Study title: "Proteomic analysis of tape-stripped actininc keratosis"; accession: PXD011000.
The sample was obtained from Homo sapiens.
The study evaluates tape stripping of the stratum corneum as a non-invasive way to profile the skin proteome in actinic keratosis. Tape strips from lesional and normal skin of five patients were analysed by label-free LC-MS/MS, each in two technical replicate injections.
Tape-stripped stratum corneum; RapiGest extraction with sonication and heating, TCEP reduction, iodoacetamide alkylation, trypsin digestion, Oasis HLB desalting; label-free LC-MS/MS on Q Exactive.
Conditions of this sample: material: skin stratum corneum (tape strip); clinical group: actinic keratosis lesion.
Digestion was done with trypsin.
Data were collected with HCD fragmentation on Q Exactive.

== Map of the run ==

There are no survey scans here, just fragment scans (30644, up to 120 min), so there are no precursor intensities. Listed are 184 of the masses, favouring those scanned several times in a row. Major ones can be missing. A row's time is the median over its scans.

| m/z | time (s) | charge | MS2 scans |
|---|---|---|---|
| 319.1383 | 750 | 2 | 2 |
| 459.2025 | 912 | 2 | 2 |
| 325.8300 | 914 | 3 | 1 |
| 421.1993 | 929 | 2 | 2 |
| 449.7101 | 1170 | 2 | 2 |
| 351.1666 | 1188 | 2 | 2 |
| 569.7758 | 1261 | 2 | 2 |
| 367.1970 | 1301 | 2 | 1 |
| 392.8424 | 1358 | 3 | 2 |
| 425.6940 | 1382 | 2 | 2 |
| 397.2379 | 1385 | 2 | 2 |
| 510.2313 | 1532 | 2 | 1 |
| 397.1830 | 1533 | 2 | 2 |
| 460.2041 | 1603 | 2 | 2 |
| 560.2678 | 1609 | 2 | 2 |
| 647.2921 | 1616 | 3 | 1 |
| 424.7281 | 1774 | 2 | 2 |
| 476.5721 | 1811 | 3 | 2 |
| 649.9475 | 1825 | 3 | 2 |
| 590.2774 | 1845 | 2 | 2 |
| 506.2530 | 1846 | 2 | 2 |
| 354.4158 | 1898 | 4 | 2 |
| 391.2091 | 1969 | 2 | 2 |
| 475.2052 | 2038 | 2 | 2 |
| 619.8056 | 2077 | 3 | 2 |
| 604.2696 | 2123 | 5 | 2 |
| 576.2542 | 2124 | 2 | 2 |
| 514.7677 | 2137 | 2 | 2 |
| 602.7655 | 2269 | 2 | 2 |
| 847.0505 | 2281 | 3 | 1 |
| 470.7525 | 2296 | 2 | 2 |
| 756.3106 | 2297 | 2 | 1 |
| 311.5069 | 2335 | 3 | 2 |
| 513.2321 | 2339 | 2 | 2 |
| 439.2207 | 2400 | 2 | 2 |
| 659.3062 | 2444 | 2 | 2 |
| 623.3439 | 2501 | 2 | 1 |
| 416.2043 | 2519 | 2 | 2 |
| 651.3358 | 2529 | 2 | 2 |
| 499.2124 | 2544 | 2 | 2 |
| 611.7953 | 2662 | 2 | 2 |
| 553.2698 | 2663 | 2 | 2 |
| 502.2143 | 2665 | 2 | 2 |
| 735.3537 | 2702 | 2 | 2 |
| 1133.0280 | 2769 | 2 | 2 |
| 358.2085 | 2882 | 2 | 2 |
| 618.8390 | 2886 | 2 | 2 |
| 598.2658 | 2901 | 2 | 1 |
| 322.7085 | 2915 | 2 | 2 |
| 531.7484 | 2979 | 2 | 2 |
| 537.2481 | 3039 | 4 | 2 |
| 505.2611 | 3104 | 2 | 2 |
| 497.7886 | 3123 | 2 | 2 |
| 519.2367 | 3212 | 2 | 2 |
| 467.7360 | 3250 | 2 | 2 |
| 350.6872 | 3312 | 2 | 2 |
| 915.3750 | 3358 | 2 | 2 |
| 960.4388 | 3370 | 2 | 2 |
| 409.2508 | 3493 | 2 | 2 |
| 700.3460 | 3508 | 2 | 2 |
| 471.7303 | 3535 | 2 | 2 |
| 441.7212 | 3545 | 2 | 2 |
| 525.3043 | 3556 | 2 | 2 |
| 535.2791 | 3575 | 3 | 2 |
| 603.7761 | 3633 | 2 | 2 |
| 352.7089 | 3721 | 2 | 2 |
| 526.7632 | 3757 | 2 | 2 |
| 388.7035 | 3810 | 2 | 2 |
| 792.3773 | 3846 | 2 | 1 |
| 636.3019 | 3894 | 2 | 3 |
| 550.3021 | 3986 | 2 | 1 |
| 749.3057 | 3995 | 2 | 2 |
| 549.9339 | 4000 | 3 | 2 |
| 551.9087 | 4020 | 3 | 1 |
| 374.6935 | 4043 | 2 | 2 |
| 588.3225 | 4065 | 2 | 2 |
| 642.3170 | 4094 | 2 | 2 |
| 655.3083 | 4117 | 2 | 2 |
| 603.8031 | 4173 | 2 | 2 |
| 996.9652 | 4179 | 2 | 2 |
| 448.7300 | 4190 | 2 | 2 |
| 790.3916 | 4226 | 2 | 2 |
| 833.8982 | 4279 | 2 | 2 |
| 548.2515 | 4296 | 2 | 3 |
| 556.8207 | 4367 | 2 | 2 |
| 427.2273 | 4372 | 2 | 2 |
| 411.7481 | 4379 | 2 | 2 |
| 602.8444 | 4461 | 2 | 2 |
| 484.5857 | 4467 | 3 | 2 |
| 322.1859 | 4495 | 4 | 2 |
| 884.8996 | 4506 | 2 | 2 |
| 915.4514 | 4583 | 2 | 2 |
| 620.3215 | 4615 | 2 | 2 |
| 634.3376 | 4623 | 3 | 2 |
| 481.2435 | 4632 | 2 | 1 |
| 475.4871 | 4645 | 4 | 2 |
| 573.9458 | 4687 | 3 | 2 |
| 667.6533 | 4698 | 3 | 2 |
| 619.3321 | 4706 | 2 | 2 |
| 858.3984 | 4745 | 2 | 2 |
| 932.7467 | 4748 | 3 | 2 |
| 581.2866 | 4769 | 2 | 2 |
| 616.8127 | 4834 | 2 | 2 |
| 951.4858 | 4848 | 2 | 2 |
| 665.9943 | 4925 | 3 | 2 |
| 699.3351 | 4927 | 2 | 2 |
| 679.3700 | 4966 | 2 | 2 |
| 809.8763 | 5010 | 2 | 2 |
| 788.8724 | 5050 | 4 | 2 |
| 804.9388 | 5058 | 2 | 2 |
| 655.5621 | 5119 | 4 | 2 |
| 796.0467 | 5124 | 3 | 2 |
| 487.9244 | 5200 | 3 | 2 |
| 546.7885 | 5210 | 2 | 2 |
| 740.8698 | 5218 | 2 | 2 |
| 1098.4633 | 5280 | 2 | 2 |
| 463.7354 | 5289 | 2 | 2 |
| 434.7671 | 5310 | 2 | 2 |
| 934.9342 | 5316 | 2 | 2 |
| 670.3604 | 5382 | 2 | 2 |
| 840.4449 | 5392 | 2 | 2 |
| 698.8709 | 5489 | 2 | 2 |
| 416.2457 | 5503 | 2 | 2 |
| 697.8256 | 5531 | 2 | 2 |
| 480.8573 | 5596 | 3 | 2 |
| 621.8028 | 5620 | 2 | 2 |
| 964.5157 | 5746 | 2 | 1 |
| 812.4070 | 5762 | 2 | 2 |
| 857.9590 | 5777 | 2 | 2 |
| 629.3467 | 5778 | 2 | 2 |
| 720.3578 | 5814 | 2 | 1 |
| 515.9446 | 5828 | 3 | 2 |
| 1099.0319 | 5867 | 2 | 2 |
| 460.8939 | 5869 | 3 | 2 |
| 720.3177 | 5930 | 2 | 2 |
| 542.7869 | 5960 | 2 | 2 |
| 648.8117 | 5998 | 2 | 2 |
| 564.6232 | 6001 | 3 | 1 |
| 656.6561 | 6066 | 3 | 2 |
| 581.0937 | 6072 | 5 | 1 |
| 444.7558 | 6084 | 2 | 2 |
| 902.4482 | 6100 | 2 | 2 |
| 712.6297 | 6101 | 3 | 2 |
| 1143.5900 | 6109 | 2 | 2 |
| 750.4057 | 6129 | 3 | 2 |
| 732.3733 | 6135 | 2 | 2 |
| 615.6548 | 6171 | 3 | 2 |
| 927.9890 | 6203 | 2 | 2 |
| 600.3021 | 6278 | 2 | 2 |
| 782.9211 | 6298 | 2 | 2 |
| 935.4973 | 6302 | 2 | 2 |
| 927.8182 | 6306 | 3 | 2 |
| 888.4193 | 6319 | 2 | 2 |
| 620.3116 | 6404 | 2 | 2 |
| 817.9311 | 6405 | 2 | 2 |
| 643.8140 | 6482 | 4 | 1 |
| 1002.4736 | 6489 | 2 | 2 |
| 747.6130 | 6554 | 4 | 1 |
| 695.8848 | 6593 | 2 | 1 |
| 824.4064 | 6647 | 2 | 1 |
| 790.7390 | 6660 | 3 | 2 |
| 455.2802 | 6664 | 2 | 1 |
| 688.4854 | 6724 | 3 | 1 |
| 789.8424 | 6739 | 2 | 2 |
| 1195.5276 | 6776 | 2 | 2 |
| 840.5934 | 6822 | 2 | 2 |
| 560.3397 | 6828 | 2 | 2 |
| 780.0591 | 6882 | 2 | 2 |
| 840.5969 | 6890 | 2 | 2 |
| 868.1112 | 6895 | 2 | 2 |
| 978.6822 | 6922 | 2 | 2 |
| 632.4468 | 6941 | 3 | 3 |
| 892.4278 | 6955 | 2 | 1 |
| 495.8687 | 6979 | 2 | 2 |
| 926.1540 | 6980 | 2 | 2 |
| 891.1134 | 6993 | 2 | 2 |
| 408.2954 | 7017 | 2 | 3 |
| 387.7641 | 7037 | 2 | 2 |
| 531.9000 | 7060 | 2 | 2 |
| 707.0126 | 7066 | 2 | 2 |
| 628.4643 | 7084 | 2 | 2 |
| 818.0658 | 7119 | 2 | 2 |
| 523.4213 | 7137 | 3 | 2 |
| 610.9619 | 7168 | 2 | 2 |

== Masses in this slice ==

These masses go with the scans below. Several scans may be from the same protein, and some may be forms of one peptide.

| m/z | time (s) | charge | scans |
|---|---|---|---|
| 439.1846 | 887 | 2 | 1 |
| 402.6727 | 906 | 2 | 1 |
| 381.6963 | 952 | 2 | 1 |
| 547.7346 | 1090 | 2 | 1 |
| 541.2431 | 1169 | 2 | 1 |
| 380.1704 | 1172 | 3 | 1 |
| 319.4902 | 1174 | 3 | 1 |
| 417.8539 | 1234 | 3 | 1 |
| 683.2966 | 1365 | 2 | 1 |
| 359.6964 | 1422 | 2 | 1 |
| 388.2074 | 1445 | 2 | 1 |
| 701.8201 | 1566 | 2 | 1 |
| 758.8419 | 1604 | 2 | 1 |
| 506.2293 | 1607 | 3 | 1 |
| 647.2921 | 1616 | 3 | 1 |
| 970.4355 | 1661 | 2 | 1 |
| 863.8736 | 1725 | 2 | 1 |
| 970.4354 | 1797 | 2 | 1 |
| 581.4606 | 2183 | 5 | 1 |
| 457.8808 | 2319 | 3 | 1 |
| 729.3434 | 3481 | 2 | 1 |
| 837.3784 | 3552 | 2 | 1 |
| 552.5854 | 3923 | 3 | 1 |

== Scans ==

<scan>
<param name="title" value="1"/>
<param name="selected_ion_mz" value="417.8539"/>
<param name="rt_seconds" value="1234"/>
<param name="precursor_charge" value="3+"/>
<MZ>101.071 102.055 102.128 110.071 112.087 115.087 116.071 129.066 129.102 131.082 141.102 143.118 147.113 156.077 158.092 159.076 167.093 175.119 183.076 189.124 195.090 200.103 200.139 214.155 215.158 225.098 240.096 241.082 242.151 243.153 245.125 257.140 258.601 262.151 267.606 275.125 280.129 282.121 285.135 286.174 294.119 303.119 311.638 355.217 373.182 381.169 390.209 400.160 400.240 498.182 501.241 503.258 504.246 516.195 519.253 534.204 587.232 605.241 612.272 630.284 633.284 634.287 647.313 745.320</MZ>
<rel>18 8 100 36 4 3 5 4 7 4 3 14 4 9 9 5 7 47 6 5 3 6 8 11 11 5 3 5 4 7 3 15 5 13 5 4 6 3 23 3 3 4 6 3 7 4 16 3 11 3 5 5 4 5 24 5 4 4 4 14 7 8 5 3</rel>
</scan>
Fragment ions: 175.119 y1 +R | 262.151 y2 +S | 390.209 y3 +Q | 519.253 y4 +E | 647.313 y5 +Q | 534.204 b5 | 267.606 b5²⁺ | 605.241 b6 +A | 158.092 y1-NH3 | 245.125 y2-NH3 | 373.182 y3-NH3 | 501.241 y4-H2O | 630.284 y5-NH3 | 516.195 b5-H2O | 258.601 b5-H2O²⁺ | 587.232 b6-H2O | 294.119 b6-H2O²⁺ | 225.098 a2 | 282.121 internal HGS | 101.071 Imm-Q | 102.055 Imm-E | 110.071 Imm-H | 112.087 Imm-R-NH3
Interpretation: N(+0.98)HHGSAQEQSR
Posterior probability: 0.98
From: Filaggrin (FLG, P20930)

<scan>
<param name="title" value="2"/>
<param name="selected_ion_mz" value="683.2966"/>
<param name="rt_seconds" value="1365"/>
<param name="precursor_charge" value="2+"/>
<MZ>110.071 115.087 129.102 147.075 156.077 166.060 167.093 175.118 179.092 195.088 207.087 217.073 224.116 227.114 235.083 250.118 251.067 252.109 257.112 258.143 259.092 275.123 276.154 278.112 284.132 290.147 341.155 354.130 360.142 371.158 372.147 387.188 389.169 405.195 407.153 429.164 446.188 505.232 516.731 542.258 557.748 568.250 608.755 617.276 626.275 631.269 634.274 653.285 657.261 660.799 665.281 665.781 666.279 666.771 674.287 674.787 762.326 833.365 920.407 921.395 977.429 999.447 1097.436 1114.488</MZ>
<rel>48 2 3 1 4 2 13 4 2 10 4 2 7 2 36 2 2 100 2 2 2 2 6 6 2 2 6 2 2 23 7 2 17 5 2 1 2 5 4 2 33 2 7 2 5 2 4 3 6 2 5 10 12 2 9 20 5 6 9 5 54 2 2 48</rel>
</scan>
Fragment ions: 290.147 y2 +RD | 505.232 y4 +QS | 634.274 y5 +E | 833.365 y7 +AQ | 920.407 y8 +S | 977.429 y9 +G | 1114.488 y10 +H | 557.748 y10²⁺ | 626.275 y11²⁺ +H | 252.109 b2 +NH | 389.169 b3 +H | 446.188 b4 +G | 617.276 y11-H2O²⁺ | 235.083 b2-NH3 | 371.158 b3-H2O | 372.147 b3-NH3 | 429.164 b4-NH3 | 224.116 a2 | 674.287 precursor-H2O²⁺ | 674.787 precursor-NH3²⁺ | 167.093 internal HG-CO | 195.088 internal HG | 275.123 internal HH | 110.071 Imm-H
Interpretation: NHHGSAQEQSRD
Posterior probability: 0.99
From: Filaggrin (FLG, P20930)

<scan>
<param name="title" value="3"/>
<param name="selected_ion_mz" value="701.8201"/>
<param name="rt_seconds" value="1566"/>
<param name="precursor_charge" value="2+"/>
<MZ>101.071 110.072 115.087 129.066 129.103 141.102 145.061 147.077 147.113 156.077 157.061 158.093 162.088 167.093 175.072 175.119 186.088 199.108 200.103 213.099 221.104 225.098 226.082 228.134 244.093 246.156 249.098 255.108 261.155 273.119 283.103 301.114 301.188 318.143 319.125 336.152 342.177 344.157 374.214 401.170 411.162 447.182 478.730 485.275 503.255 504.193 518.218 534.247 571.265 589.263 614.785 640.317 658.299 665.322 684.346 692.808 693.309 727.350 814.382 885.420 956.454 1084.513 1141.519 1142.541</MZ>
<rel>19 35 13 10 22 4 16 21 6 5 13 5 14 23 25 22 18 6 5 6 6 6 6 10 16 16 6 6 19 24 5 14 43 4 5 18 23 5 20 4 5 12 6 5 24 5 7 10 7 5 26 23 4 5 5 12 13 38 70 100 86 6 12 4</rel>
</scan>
Fragment ions: 175.119 y1 +R | 246.156 y2 +A | 374.214 y3 +Q | 503.255 y4 +E | 640.317 y5 +H | 727.350 y6 +S | 814.382 y7 +S | 885.420 y8 +A | 956.454 y9 +A | 478.730 y9²⁺ | 1084.513 y10 +Q | 1141.519 y11 +G | 571.265 y11²⁺ | 614.785 y12²⁺ +S | 658.299 y13²⁺ +S | 175.072 b2 +SS | 319.125 b4 +SG | 447.182 b5 +Q | 518.218 b6 +A | 589.263 b7 +A | 158.093 y1-NH3 | 534.247 y10-NH3²⁺ | 157.061 b2-H2O | 244.093 b3-H2O | 301.114 b4-H2O | 147.077 a2 | 692.808 precursor-H2O²⁺ | 693.309 precursor-NH3²⁺ | 145.061 internal SG | 186.088 internal GQ | 200.103 internal QA | 225.098 internal SH | 255.108 internal SGQ-H2O | 273.119 internal SGQ | 344.157 internal SGQA | 101.071 Imm-Q | 110.072 Imm-H
Interpretation: SSSGQAASSHEQAR
Posterior probability: 0.99
From: Filaggrin (FLG, P20930)

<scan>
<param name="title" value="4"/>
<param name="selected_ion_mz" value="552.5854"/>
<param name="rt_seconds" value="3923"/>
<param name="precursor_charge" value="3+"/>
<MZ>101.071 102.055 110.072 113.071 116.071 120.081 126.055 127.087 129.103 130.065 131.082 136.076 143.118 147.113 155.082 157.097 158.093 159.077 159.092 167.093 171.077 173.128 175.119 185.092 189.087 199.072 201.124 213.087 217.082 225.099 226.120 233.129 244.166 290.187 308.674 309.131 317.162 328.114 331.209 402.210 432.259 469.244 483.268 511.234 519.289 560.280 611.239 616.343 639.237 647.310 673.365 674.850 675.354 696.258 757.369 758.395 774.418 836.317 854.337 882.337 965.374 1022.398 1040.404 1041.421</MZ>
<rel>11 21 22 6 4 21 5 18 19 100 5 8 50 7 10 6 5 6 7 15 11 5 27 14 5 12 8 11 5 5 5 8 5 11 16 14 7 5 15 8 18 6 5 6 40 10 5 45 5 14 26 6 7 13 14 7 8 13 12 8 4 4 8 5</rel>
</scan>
Fragment ions: 175.119 y1 +R | 331.209 y3 +GV | 432.259 y4 +T | 519.289 y5 +S | 616.343 y6 +P | 308.674 y6²⁺ | 673.365 y7 +G | 774.418 y8 +T | 199.072 b2 +(-17.03)-QS | 328.114 b3 +E | 639.237 b6 +SSH | 696.258 b7 +G | 882.337 b8 +W | 1040.404 b10 +TG | 158.093 y1-NH3 | 965.374 b9-H2O | 1022.398 b10-H2O | 171.077 a2 | 611.239 a6 | 101.071 Imm-Q | 102.055 Imm-E | 110.072 Imm-H | 159.092 Imm-W
Interpretation: (-17.03)-QSESSHGWTGPSTGVR
Posterior probability: 0.99
From: Filaggrin (FLG, P20930)

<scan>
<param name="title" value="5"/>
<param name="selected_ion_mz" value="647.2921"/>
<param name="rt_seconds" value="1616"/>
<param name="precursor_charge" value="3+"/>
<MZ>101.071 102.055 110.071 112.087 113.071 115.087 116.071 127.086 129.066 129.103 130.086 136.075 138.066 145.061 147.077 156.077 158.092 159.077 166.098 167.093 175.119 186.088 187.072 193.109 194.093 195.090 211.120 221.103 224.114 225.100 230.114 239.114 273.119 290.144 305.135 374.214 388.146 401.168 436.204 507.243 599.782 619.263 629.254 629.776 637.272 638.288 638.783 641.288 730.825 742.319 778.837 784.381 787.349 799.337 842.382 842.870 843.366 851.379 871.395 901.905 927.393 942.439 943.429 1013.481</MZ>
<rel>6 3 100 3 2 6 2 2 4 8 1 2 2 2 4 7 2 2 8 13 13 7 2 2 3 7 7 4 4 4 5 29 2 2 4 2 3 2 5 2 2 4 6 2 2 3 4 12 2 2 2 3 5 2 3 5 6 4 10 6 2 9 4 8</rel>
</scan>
Fragment ions: 175.119 y1 +R | 374.214 y3 +QA | 784.381 y6 +SH(+57.02)E | 871.395 y7 +S | 436.204 y7²⁺ | 942.439 y8 +A | 1013.481 y9 +A | 507.243 y9²⁺ | 599.782 y11²⁺ +GQ | 787.349 y15²⁺ | 851.379 y16²⁺ +Q | 901.905 y17²⁺ +T | 239.114 b2 +HT | 742.319 b7 | 799.337 b8 +G | 927.393 b9 +Q | 158.092 y1-NH3 | 778.837 y15-NH3²⁺ | 842.382 y16-H2O²⁺ | 842.870 y16-NH3²⁺ | 221.103 b2-H2O | 637.272 b6-H2O | 211.120 a2 | 641.288 precursor-H2O³⁺ | 145.061 internal SG | 159.077 internal AS | 186.088 internal GQ | 230.114 internal TQ | 273.119 internal SGQ | 101.071 Imm-Q | 102.055 Imm-E | 110.071 Imm-H | 112.087 Imm-R-NH3 | 843.366 y16-NH3²⁺ M+1
Interpretation: HTQNSSSGQAASSH(+57.02)EQAR
Posterior probability: 0.60
Could also be: HTQNSSSGQAASSHE(+57.02)QAR (confidence 0.10); something unlisted (confidence 0.30)
The site of the modification is ambiguous.
From: Filaggrin (FLG, P20930), if the peptide is right

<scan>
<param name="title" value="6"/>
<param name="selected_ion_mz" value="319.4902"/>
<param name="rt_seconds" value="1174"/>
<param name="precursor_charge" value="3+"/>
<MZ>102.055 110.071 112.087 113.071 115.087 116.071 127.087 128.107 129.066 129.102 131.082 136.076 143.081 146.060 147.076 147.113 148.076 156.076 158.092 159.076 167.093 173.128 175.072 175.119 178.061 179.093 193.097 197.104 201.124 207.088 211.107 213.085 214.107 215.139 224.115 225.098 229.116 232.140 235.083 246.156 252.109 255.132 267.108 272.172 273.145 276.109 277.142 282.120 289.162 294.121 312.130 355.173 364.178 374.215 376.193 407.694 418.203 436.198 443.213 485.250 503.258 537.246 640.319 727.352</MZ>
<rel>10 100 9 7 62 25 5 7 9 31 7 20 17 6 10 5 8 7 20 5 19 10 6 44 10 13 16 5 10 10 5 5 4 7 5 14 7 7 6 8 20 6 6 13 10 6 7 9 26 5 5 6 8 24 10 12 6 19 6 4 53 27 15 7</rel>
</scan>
Compared with scan 3, this peptide measures about 446.18 Da lighter. The peaks in common include that scan's y1, y2, y3, y4, y5 and y6. Shifted by that mass: that scan's b7 to 143.081 (b2 here).
Fragment ions: 175.119 y1 +R | 246.156 y2 +A | 374.215 y3 +Q | 503.258 y4 +E | 640.319 y5 +H | 727.352 y6 +S | 364.178 y6²⁺ | 407.694 y7²⁺ +S | 443.213 y8²⁺ +A | 143.081 b2 +AA | 158.092 y1-NH3 | 485.250 y4-H2O | 355.173 y6-H2O²⁺ | 436.198 b5-H2O | 115.087 a2 | 131.082 internal AS-CO | 147.076 internal SS-CO | 159.076 internal AS | 175.072 internal SS | 197.104 internal SH-CO | 207.088 internal SH-H2O | 225.098 internal SH | 267.108 internal HE | 294.121 internal SSH-H2O | 312.130 internal SSH | 102.055 Imm-E | 110.071 Imm-H | 112.087 Imm-R-NH3
Interpretation: AASSHEQAR
Posterior probability: 0.99
From: Filaggrin (FLG, P20930)

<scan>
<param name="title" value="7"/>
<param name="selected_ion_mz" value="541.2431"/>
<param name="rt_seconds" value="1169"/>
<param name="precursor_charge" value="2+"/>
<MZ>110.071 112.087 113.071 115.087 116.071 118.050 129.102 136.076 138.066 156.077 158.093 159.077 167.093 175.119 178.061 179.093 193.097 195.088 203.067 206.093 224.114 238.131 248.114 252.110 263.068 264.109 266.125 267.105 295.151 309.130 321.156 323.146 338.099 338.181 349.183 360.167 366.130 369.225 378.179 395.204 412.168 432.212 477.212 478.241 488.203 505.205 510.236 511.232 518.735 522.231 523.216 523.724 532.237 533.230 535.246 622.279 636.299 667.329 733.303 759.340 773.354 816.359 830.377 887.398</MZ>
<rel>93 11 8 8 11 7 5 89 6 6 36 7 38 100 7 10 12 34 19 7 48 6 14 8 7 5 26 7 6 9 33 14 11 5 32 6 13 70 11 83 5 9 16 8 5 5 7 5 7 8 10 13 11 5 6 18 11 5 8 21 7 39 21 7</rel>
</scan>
Fragment ions: 175.119 y1 +R | 349.183 y3 +SS | 535.246 y5 +AD | 622.279 y6 +S | 759.340 y7 +H | 816.359 y8 +G | 477.212 y9²⁺ +H | 266.125 b3 +AGH | 323.146 b4 +G | 733.303 b8 | 158.093 y1-NH3 | 248.114 b3-H2O | 238.131 a3 | 295.151 a4 | 532.237 precursor-H2O²⁺ | 252.110 internal GHG | 110.071 Imm-H | 112.087 Imm-R-NH3
Interpretation: AGHGHSADSSR
Posterior probability: 0.99
From: Filaggrin (FLG, P20930)

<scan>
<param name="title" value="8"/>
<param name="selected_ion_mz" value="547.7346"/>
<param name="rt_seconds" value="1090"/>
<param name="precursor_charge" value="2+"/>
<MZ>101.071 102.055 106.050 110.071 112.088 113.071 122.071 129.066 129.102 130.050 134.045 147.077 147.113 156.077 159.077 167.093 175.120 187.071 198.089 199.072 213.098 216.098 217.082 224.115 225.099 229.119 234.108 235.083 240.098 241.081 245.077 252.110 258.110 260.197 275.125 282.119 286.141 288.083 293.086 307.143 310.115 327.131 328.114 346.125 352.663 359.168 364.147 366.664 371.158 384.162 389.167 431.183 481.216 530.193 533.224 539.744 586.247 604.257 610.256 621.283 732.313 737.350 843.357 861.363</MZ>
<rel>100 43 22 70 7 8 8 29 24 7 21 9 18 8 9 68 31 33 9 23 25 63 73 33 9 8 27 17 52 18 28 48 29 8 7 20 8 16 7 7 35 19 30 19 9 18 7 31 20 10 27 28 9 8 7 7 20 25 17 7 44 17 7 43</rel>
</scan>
Compared with scan 2, the neutral mass is about 271.12 Da lighter. The peaks in common include scan 2's b2 and b3. Moved by the same mass: that scan's y4 to 234.108 (y2 here), y10 to 843.357 (y8 here).
Fragment ions: 106.050 y1 +S | 234.108 y2 +Q | 843.357 y8 | 252.110 b2 +NH | 389.167 b3 +H | 533.224 b5 +GS | 604.257 b6 +A | 732.313 b7 +Q | 366.664 b7²⁺ | 861.363 b8 +E | 431.183 b8²⁺ | 216.098 y2-H2O | 217.082 y2-NH3 | 346.125 y3-NH3 | 235.083 b2-NH3 | 371.158 b3-H2O | 258.110 b5-H2O²⁺ | 586.247 b6-H2O | 224.115 a2 | 159.077 internal SA | 275.125 internal HH | 282.119 internal HGS | 101.071 Imm-Q | 102.055 Imm-E | 110.071 Imm-H
Interpretation: NHHGSAQEQS
Posterior probability: 0.99
From: Filaggrin (FLG, P20930)

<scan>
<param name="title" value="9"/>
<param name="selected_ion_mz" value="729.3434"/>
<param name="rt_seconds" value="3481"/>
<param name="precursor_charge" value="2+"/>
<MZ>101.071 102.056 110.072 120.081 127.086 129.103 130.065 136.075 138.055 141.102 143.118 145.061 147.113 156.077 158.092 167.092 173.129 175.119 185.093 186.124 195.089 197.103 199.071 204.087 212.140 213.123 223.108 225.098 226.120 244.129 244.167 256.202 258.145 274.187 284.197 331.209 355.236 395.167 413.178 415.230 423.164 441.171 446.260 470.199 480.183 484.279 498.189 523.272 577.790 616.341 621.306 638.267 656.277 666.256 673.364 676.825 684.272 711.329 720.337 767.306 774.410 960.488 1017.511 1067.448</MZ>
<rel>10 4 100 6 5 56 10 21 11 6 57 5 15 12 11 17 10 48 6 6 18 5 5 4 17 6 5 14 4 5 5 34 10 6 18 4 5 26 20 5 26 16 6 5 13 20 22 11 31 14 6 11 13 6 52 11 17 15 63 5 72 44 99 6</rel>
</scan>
Compared with scan 4, this peptide measures about 198.06 Da lighter. Recurring here: scan 4's y1, y3, y6, y7 and y8. Moved by the same mass: scan 4's b6 to 441.171 (b4 here), b7 to 498.189 (b5 here), b8 to 684.272 (b6 here).
Fragment ions: 175.119 y1 +R | 274.187 y2 +V | 331.209 y3 +G | 616.341 y6 +PST | 673.364 y7 +G | 774.410 y8 +T | 960.488 y9 +W | 1017.511 y10 +G | 577.790 y11²⁺ +H | 621.306 y12²⁺ +S | 441.171 b4 | 498.189 b5 +G | 684.272 b6 +W | 470.199 b9²⁺ +TGP | 158.092 y1-NH3 | 415.230 y4-NH3 | 199.071 b2-H2O | 423.164 b4-H2O | 480.183 b5-H2O | 666.256 b6-H2O | 767.306 b7-H2O | 102.056 a1 | 413.178 a4 | 656.277 a6 | 720.337 precursor-H2O²⁺ | 167.092 internal HG-CO | 185.093 internal PS | 195.089 internal HG | 197.103 internal SH-CO | 225.098 internal SH | 258.145 internal TGV | 110.072 Imm-H
Interpretation: ESSHGWTGPSTGVR
Posterior probability: 0.99
From: Filaggrin (FLG, P20930)

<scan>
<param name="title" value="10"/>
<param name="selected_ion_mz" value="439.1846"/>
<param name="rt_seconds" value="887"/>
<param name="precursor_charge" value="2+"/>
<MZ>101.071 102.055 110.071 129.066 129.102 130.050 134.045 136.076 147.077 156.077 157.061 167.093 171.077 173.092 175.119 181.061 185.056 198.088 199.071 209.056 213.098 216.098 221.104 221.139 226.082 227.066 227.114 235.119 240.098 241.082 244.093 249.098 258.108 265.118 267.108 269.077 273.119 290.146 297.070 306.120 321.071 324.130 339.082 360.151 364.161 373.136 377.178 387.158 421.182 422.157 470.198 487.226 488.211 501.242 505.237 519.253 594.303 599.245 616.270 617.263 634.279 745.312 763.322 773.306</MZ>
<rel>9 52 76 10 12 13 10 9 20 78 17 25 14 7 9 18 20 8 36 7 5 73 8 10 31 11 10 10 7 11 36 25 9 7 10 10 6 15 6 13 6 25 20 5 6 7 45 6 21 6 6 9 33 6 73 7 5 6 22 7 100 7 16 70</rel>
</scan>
Fragment ions: 134.045 y1 +D | 290.146 y2 +R | 377.178 y3 +S | 505.237 y4 +Q | 634.279 y5 +E | 763.322 y6 +E | 244.093 b2 +NE | 373.136 b3 +E | 273.119 y2-NH3 | 360.151 y3-NH3 | 487.226 y4-H2O | 488.211 y4-NH3 | 616.270 y5-H2O | 745.312 y6-H2O | 226.082 b2-H2O | 227.066 b2-NH3 | 216.098 a2 | 501.242 internal EQSR | 101.071 Imm-Q | 102.055 Imm-E
Interpretation: NEEQSRD
Posterior probability: 0.99
From: Filaggrin (FLG, P20930)

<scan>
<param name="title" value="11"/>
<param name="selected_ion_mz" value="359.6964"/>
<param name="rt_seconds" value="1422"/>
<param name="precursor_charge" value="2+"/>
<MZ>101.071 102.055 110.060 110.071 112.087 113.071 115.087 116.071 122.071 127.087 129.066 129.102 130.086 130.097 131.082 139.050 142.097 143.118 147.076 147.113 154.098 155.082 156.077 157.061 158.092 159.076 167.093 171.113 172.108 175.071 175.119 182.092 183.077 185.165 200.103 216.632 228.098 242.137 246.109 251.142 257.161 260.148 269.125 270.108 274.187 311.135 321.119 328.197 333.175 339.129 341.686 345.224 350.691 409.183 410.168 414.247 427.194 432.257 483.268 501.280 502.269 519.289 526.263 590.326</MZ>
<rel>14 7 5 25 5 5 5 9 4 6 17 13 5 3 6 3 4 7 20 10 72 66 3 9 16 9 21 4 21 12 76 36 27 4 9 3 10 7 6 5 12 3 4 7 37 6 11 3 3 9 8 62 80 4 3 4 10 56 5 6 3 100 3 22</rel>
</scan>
Fragment ions: 175.119 y1 +R | 274.187 y2 +V | 345.224 y3 +A | 432.257 y4 +S | 216.632 y4²⁺ | 519.289 y5 +S | 260.148 y5²⁺ | 590.326 y6 +A | 200.103 b2 +QA | 158.092 y1-NH3 | 257.161 y2-NH3 | 328.197 y3-NH3 | 414.247 y4-H2O | 501.280 y5-H2O | 251.142 y5-H2O²⁺ | 182.092 b2-H2O | 183.077 b2-NH3 | 269.125 b3-H2O | 270.108 b3-NH3 | 427.194 b5-H2O | 526.263 b6-H2O | 101.071 a1 | 172.108 a2 | 350.691 precursor-H2O²⁺ | 131.082 internal AS-CO | 143.118 internal AV-CO | 147.076 internal SS-CO | 157.061 internal SS-H2O | 159.076 internal AS | 171.113 internal AV | 175.071 internal SS | 228.098 internal ASS-H2O | 246.109 internal ASS | 112.087 Imm-R-NH3
Interpretation: QASSAVR
Posterior probability: 0.99
From: Filaggrin (FLG, P20930)

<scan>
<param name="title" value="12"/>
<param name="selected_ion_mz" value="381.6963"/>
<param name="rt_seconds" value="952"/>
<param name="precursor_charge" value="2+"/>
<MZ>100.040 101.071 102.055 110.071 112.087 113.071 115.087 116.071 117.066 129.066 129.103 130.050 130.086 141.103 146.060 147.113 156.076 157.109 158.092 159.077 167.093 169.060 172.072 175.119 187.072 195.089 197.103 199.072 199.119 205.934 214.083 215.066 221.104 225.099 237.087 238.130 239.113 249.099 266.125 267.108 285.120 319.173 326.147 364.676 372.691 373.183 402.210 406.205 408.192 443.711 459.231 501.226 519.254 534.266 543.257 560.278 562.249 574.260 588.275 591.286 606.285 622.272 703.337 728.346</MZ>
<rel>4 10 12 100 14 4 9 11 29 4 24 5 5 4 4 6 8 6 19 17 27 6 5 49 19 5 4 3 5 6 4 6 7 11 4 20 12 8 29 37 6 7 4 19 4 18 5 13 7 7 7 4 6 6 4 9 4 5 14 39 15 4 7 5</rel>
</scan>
Fragment ions: 175.119 y1 +R | 519.254 y5 | 606.285 y6 +S | 402.210 b4 | 459.231 b5 +G | 588.275 b6 +E | 157.109 y1-H2O | 158.092 y1-NH3 | 560.278 a6 | 372.691 precursor-H2O²⁺ | 373.183 precursor-NH3²⁺ | 102.055 Imm-E | 112.087 Imm-R-NH3
Interpretation: RSSAGER
Posterior probability: 0.98
From: Filaggrin (FLG, P20930)

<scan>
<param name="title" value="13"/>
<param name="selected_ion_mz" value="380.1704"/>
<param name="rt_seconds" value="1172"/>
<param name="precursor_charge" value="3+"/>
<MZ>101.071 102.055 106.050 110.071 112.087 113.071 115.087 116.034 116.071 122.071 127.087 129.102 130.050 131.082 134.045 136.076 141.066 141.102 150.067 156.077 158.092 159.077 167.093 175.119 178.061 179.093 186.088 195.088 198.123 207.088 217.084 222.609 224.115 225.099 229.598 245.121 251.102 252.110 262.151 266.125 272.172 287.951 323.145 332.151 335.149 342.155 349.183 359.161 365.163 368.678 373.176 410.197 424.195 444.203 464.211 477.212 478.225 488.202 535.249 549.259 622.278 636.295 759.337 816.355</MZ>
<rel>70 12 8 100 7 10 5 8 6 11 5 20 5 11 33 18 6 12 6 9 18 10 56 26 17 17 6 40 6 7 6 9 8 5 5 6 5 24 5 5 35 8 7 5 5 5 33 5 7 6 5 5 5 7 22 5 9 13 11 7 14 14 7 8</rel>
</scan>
Against scan 7, the neutral mass is about 57.02 Da heavier. The peaks in common include that scan's y1, y3, y5, y6, y7, y8 and y9²⁺. Shifted by that mass: scan 7's b3 to 323.145.
Fragment ions: 175.119 y1 +R | 262.151 y2 +S | 349.183 y3 +S | 464.211 y4 +D | 535.249 y5 +A | 622.278 y6 +S | 759.337 y7 +H | 816.355 y8 +G | 477.212 y9²⁺ +H | 186.088 b2 +(+57.02)-AG | 323.145 b3 +H | 245.121 y2-NH3 | 101.071 a1 | 158.092 a2 | 252.110 internal GHG | 110.071 Imm-H | 112.087 Imm-R-NH3
Interpretation: (+57.02)-AGHGHSADSSR
Posterior probability: 0.70
Could also be: something unlisted (confidence 0.30)
From: Filaggrin (FLG, P20930), if the peptide is right

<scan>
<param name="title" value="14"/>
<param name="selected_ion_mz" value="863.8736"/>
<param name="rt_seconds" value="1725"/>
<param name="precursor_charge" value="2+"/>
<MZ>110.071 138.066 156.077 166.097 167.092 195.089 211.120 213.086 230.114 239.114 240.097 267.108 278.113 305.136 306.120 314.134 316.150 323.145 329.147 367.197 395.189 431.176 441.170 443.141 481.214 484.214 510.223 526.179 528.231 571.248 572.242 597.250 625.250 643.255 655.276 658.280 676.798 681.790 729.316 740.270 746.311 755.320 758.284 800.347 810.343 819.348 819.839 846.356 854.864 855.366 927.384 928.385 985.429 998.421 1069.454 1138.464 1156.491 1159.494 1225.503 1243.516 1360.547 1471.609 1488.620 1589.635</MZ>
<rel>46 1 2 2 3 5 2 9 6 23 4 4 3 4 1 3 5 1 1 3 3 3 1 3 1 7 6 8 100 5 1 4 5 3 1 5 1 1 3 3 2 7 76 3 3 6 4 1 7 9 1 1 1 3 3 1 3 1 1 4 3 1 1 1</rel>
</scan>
Fragment ions: 484.214 y4 | 571.248 y5 +S | 658.280 y6 +S | 729.316 y7 +A | 800.347 y8 +A | 985.429 y10 +GQ | 1159.494 y12 +SS | 1360.547 y14 +NS | 1488.620 y15 +Q | 239.114 b2 +HT | 481.214 b4 +QN | 655.276 b6 +SS | 927.384 b9 +SGQ | 998.421 b10 +A | 1069.454 b11 +A | 1156.491 b12 +S | 1243.516 b13 +S | 755.320 b15²⁺ +HE | 819.348 b16²⁺ +Q | 329.147 y3-H2O | 528.231 y11-NH3²⁺ | 1471.609 y15-NH3 | 1225.503 b13-H2O | 681.790 b14-H2O²⁺ | 746.311 b15-H2O²⁺ | 810.343 b16-H2O²⁺ | 211.120 a2 | 854.864 precursor-H2O²⁺ | 855.366 precursor-NH3²⁺ | 230.114 internal TQ | 267.108 internal HE | 441.170 internal SSHE | 110.071 Imm-H | 928.385 b9 M+1
Interpretation: HTQNSSSGQAASSHEQA
Posterior probability: 0.99
From: Filaggrin (FLG, P20930)

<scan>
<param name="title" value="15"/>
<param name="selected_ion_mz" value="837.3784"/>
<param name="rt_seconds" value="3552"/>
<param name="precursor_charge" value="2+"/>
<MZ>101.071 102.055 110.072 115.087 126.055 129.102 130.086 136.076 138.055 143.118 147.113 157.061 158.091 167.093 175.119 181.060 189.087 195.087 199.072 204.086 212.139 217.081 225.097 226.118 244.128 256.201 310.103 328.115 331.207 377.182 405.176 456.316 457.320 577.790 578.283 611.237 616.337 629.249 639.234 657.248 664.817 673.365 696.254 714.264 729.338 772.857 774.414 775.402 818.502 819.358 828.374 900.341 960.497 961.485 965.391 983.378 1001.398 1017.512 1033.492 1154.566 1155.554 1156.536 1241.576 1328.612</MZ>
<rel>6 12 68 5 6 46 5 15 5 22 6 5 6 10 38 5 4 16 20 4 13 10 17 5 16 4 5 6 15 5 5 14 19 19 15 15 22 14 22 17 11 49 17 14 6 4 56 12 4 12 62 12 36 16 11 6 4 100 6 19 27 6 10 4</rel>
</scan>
Relative to scan 4, this peptide measures about 18.01 Da heavier. Recurring here: scan 4's y1, y3, y6, y7 and y8. Shifted by that mass: scan 4's b2 to 217.081, b6 to 657.248, b7 to 714.264, b8 to 900.341.
Fragment ions: 175.119 y1 +R | 331.207 y3 +GV | 616.337 y6 +PST | 673.365 y7 +G | 774.414 y8 +T | 960.497 y9 +W | 1017.512 y10 +G | 1154.566 y11 +H | 577.790 y11²⁺ | 1328.612 y13 +SS | 664.817 y13²⁺ | 729.338 y14²⁺ +E | 772.857 y15²⁺ +S | 217.081 b2 +Q(+0.98)S | 657.248 b6 | 714.264 b7 +G | 900.341 b8 +W | 1001.398 b9 +T | 158.091 y1-NH3 | 199.072 b2-H2O | 328.115 b3-H2O | 639.234 b6-H2O | 696.254 b7-H2O | 983.378 b9-H2O | 102.055 a1 | 189.087 a2 | 629.249 a6 | 828.374 precursor-H2O²⁺ | 167.093 internal HG-CO | 195.087 internal HG | 225.097 internal SH | 110.072 Imm-H
Interpretation: Q(+0.98)SESSHGWTGPSTGVR
Posterior probability: 0.99
From: Filaggrin (FLG, P20930)

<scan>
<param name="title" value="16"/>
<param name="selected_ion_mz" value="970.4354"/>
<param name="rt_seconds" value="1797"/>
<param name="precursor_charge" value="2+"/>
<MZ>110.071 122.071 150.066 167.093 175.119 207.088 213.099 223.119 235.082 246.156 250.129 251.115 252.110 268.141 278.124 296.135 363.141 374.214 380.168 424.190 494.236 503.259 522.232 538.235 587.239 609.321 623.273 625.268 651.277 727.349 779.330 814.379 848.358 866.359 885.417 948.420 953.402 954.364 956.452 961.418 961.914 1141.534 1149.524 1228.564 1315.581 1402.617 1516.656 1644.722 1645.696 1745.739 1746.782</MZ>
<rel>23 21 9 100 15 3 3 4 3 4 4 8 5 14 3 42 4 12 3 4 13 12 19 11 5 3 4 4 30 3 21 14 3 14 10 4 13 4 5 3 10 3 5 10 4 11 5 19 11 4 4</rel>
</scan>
Fragment ions: 175.119 y1 +R | 246.156 y2 +A | 374.214 y3 +Q | 503.259 y4 +E | 727.349 y6 +SH | 814.379 y7 +S | 885.417 y8 +A | 956.452 y9 +A | 1141.534 y11 +GQ | 1228.564 y12 +S | 1315.581 y13 +S | 1402.617 y14 +S | 1516.656 y15 +N | 1644.722 y16 +Q | 296.135 b2 +(+57.02)-HT | 424.190 b3 +Q | 538.235 b4 +N | 625.268 b5 +S | 278.124 b2-H2O | 167.093 a1 | 268.141 a2 | 961.418 precursor-H2O²⁺ | 961.914 precursor-NH3²⁺ | 110.071 Imm-H
Interpretation: (+57.02)-HTQNSSSGQAASSHEQAR
Posterior probability: 0.45
Could also be: H(+57.02)TQNSSSGQAASSHEQAR (confidence 0.25); something unlisted (confidence 0.30)
The site of the modification is ambiguous.
From: Filaggrin (FLG, P20930), if the peptide is right

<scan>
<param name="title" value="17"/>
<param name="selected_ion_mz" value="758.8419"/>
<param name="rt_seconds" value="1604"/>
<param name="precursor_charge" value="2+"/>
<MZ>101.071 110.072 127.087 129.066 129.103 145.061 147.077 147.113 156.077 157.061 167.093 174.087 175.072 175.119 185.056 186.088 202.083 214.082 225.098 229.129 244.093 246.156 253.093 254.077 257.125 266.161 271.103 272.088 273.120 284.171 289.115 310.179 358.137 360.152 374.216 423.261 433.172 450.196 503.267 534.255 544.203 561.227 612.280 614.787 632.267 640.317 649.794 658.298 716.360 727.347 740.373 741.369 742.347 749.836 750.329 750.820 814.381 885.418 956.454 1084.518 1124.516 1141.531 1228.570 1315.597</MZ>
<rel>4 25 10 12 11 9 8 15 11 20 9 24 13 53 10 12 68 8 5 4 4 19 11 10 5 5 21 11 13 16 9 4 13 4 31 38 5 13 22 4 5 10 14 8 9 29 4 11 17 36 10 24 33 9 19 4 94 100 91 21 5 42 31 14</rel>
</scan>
Against scan 3, the neutral mass is about 114.04 Da heavier. The peaks in common include that scan's y6, y7, y8, y9, y10, y11, y12²⁺ and y13²⁺. Shifted by that mass: that scan's b2 to 289.115 (b3 here), b4 to 433.172 (b5 here), b5 to 561.227 (b6 here), b6 to 632.267 (b7 here).
Fragment ions: 175.119 y1 +R | 246.156 y2 +A | 374.216 y3 +Q | 640.317 y5 +HE | 727.347 y6 +S | 814.381 y7 +S | 885.418 y8 +A | 956.454 y9 +A | 1084.518 y10 +Q | 1141.531 y11 +G | 1228.570 y12 +S | 614.787 y12²⁺ | 1315.597 y13 +S | 658.298 y13²⁺ | 202.083 b2 +NS | 289.115 b3 +S | 433.172 b5 +SG | 561.227 b6 +Q | 632.267 b7 +A | 229.129 y2-NH3 | 1124.516 y11-NH3 | 649.794 y13-NH3²⁺ | 185.056 b2-NH3 | 271.103 b3-H2O | 272.088 b3-NH3 | 358.137 b4-H2O | 544.203 b6-NH3 | 174.087 a2 | 749.836 precursor-H2O²⁺ | 750.329 precursor-NH3²⁺ | 145.061 internal SG | 147.077 internal SS-CO | 157.061 internal SS-H2O | 175.072 internal SS | 186.088 internal GQ | 225.098 internal SH | 257.125 internal GQA | 273.120 internal SGQ | 360.152 internal SSGQ | 101.071 Imm-Q | 110.072 Imm-H
Interpretation: NSSSGQAASSHEQAR
Posterior probability: 0.99
From: Filaggrin (FLG, P20930)

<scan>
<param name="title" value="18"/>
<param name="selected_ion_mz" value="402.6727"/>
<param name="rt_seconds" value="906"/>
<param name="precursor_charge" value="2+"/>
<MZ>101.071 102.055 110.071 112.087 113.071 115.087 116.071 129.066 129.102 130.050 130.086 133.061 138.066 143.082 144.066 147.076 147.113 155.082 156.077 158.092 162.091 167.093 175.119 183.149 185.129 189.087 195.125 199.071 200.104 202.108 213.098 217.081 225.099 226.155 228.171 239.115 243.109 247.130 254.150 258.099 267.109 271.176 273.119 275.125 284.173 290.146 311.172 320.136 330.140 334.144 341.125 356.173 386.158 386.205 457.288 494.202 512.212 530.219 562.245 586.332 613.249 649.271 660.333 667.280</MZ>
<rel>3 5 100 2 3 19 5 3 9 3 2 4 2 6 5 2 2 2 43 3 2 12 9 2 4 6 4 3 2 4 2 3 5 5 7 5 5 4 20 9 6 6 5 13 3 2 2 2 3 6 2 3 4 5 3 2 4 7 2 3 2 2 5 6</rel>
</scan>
Fragment ions: 156.077 y1 +H | 243.109 y2 +S | 330.140 y3 +S | 530.219 y5 +EA | 667.280 y6 +H | 334.144 y6²⁺ | 275.125 b2 +HH | 649.271 b6 | 138.066 y1-H2O | 225.099 y2-H2O | 512.212 y5-H2O | 386.158 b3-H2O | 247.130 a2 | 239.115 internal HE-CO | 267.109 internal HE | 102.055 Imm-E | 110.071 Imm-H
Interpretation: HHEASSH
Posterior probability: 0.98
From: Filaggrin (FLG, P20930)

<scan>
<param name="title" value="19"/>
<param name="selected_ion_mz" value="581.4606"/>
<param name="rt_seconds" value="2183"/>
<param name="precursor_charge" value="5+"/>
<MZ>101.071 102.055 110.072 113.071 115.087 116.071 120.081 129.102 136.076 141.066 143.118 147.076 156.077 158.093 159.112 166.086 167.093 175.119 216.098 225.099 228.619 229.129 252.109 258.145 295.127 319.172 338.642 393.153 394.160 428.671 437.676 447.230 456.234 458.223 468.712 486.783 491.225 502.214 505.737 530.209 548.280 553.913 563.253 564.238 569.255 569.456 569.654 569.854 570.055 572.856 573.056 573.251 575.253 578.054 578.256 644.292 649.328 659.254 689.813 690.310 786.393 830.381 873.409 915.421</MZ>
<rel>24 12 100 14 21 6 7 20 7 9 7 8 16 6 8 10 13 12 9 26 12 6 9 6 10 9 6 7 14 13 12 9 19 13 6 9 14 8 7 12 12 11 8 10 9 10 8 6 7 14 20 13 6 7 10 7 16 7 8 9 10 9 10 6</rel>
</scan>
Fragment ions: 175.119 y1 +R | 447.230 y4 +SQG | 548.280 y5 +T | 649.328 y6 +T | 786.393 y7 +H | 873.409 y8 +S | 505.737 y9²⁺ +H | 689.813 y13²⁺ | 830.381 y16²⁺ +SGH | 553.913 y16³⁺ | 644.292 y18³⁺ +DR | 393.153 b4 | 530.209 b5 +H | 659.254 b6 +E | 394.160 b7²⁺ +Q | 437.676 b8²⁺ +S | 158.093 y1-NH3 | 428.671 b8-H2O²⁺ | 141.066 a2 | 502.214 a5 | 578.054 precursor-NH3⁵⁺ | 101.071 Imm-Q | 102.055 Imm-E | 110.072 Imm-H | 578.256 precursor-NH3⁵⁺ M+1 | 690.310 y13²⁺ M+1
Interpretation: (-17.03)-QGSHHEQSVDRSGHSGSHHSHTTSQGR
Posterior probability: 0.99
From: Filaggrin (FLG, P20930)

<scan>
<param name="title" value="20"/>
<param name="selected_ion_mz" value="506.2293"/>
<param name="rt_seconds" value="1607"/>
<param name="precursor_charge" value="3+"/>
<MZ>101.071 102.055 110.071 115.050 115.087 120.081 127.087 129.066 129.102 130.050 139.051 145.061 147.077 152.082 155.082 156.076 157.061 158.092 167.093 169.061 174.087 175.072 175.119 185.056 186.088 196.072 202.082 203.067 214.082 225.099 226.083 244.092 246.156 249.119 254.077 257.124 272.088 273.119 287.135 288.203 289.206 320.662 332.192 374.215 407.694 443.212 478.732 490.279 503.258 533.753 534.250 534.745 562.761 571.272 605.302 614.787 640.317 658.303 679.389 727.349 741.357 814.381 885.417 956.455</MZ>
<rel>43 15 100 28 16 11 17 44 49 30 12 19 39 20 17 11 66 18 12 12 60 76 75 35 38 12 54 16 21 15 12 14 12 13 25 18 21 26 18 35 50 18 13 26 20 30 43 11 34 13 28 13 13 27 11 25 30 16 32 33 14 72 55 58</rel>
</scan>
The same neutral mass as scan 17, in a different charge state and at about the same time. Recurring here: that scan's y3, y5, y6, y7, y8, y9, y12²⁺ and y13²⁺.
Fragment ions: 175.119 y1 +R | 246.156 y2 +A | 374.215 y3 +Q | 503.258 y4 +E | 640.317 y5 +H | 320.662 y5²⁺ | 727.349 y6 +S | 814.381 y7 +S | 407.694 y7²⁺ | 885.417 y8 +A | 443.212 y8²⁺ | 956.455 y9 +A | 478.732 y9²⁺ | 571.272 y11²⁺ +GQ | 614.787 y12²⁺ +S | 658.303 y13²⁺ +S | 202.082 b2 +NS | 158.092 y1-NH3 | 533.753 y10-H2O²⁺ | 534.250 y10-NH3²⁺ | 562.761 y11-NH3²⁺ | 185.056 b2-NH3 | 272.088 b3-NH3 | 174.087 a2 | 145.061 internal SG | 147.077 internal SS-CO | 157.061 internal SS-H2O | 175.072 internal SS | 186.088 internal GQ | 225.099 internal SH | 257.124 internal GQA | 273.119 internal SGQ | 101.071 Imm-Q | 102.055 Imm-E | 110.071 Imm-H
Interpretation: NSSSGQAASSHEQAR
Posterior probability: 0.99
From: Filaggrin (FLG, P20930)

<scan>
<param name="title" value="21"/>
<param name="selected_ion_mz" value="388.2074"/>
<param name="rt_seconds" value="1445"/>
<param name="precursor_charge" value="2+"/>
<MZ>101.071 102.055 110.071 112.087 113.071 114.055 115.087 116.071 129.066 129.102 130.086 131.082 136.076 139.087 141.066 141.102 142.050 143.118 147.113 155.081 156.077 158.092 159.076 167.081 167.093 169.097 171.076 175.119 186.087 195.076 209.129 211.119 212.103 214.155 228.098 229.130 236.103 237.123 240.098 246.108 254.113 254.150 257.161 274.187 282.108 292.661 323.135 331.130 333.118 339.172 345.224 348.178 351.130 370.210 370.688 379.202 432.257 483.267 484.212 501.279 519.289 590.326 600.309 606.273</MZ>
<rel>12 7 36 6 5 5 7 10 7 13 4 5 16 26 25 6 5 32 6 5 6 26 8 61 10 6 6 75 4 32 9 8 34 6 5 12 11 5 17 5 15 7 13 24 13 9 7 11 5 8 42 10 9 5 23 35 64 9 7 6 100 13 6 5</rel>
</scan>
Against scan 11, this peptide measures about 57.02 Da heavier. The peaks in common include scan 11's y1, y2, y3, y4, y5 and y6.
Fragment ions: 175.119 y1 +R | 274.187 y2 +V | 345.224 y3 +A | 432.257 y4 +S | 519.289 y5 +S | 590.326 y6 +A | 186.087 b2 +GQ | 257.161 y2-NH3 | 501.279 y5-H2O | 240.098 b3-NH3 | 484.212 b6-H2O | 158.092 a2 | 229.130 a3 | 379.202 precursor-H2O²⁺ | 131.082 internal AS-CO | 141.066 internal AS-H2O | 159.076 internal AS | 228.098 internal ASS-H2O | 246.108 internal ASS | 101.071 Imm-Q | 112.087 Imm-R-NH3
Interpretation: GQASSAVR
Posterior probability: 0.98
From: Filaggrin (FLG, P20930)

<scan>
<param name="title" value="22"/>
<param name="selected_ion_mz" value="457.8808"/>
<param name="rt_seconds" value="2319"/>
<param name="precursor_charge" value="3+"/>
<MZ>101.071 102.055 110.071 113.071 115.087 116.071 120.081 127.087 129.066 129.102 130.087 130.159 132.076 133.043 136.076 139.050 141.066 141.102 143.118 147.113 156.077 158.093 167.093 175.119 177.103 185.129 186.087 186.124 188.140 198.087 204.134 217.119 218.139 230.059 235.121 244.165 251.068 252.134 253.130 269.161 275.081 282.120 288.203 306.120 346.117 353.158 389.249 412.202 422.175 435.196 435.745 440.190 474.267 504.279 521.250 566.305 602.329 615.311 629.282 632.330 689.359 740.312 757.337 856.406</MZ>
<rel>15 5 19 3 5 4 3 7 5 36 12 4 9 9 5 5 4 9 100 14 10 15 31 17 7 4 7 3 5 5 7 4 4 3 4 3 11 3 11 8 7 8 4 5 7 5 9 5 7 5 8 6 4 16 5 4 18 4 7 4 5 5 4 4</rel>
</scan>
Fragment ions: 175.119 y1 +R | 288.203 y2 +I | 389.249 y3 +T | 504.279 y4 +D | 689.359 y6 +GQ | 282.120 b2 +(+57.02)-HS | 353.158 b3 +A | 440.190 b4 +S | 158.093 y1-NH3 | 186.124 y3-H2O²⁺ | 615.311 y5-NH3 | 422.175 b4-H2O | 167.093 a1 | 101.071 Imm-Q | 110.071 Imm-H
Interpretation: (+57.02)-HSASQDGQDTIR
Posterior probability: 0.60
Could also be: H(+57.02)SASQDGQDTIR (confidence 0.15); something unlisted (confidence 0.25)
The site of the modification is ambiguous.
From: Filaggrin (FLG, P20930), if the peptide is right

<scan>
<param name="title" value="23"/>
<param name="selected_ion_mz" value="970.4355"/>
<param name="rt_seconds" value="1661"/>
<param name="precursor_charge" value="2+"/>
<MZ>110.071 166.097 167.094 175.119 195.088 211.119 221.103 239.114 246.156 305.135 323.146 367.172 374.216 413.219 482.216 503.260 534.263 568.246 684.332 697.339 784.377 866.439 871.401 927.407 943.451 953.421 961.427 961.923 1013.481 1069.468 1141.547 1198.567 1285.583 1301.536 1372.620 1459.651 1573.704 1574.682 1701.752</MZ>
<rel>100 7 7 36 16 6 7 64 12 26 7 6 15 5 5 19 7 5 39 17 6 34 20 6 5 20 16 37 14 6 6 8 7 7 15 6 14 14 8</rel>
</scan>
Relative to scan 14, this peptide measures about 213.12 Da heavier. Shared peaks include scan 14's b2 and b11. Shifted by that mass: scan 14's y4 to 697.339 (y5 here), y5 to 784.377 (y6 here), y6 to 871.401 (y7 here), y8 to 1013.481 (y9 here), y10 to 1198.567 (y11 here).
Fragment ions: 175.119 y1 +R | 246.156 y2 +A | 374.216 y3 +Q | 503.260 y4 +E | 697.339 y5 +H(+57.02) | 784.377 y6 +S | 871.401 y7 +S | 1013.481 y9 +AA | 1141.547 y10 +Q | 1198.567 y11 +G | 1285.583 y12 +S | 1372.620 y13 +S | 1459.651 y14 +S | 1573.704 y15 +N | 1701.752 y16 +Q | 239.114 b2 +HT | 367.172 b3 +Q | 568.246 b5 +NS | 927.407 b9 | 1069.468 b11 +AA | 221.103 b2-H2O | 211.119 a2 | 961.427 precursor-H2O²⁺ | 961.923 precursor-NH3²⁺ | 110.071 Imm-H
Interpretation: HTQNSSSGQAASSH(+57.02)EQAR
Posterior probability: 0.85
Could also be: something unlisted (confidence 0.15)
From: Filaggrin (FLG, P20930)

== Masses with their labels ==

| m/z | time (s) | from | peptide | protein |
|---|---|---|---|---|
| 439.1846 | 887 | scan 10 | NEEQSRD | FLG |
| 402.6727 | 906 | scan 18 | HHEASSH | FLG |
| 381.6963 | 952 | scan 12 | RSSAGER | FLG |
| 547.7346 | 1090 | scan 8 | NHHGSAQEQS | FLG |
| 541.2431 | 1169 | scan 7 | AGHGHSADSSR | FLG |
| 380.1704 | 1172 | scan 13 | (+57.02)-AGHGHSADSSR (uncertain) | FLG, if the peptide is right |
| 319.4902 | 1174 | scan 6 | AASSHEQAR | FLG |
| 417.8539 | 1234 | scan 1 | N(+0.98)HHGSAQEQSR | FLG |
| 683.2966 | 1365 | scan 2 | NHHGSAQEQSRD | FLG |
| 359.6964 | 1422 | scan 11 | QASSAVR | FLG |
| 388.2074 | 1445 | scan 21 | GQASSAVR | FLG |
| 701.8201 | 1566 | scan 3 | SSSGQAASSHEQAR | FLG |
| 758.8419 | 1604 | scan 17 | NSSSGQAASSHEQAR | FLG |
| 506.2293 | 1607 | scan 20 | NSSSGQAASSHEQAR | FLG |
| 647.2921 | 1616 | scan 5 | HTQNSSSGQAASSH(+57.02)EQAR (uncertain) | FLG, if the peptide is right |
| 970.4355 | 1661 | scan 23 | HTQNSSSGQAASSH(+57.02)EQAR | FLG |
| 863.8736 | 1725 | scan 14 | HTQNSSSGQAASSHEQA | FLG |
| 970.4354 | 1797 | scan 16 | (+57.02)-HTQNSSSGQAASSHEQAR (only a guess) | FLG, if the peptide is right |
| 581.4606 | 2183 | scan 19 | (-17.03)-QGSHHEQSVDRSGHSGSHHSHTTSQGR | FLG |
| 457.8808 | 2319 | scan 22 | (+57.02)-HSASQDGQDTIR (uncertain) | FLG, if the peptide is right |
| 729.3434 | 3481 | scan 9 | ESSHGWTGPSTGVR | FLG |
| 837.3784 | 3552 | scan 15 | Q(+0.98)SESSHGWTGPSTGVR | FLG |
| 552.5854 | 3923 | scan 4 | (-17.03)-QSESSHGWTGPSTGVR | FLG |

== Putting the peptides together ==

- Scans 1, 2, 3, 4, 6, 7, 8, 9, 10, 11, 12, 14, 15, 17, 18, 19, 20, 21 and 23: 17 peptides of Filaggrin (FLG, P20930). These scans cover residues 644-655, 668-678, 684-707, 728-735, 802-817, 853-879, 898-904 and 913-919 of its 4061 residues. Scans 5, 13, 16 and 22 may belong here too.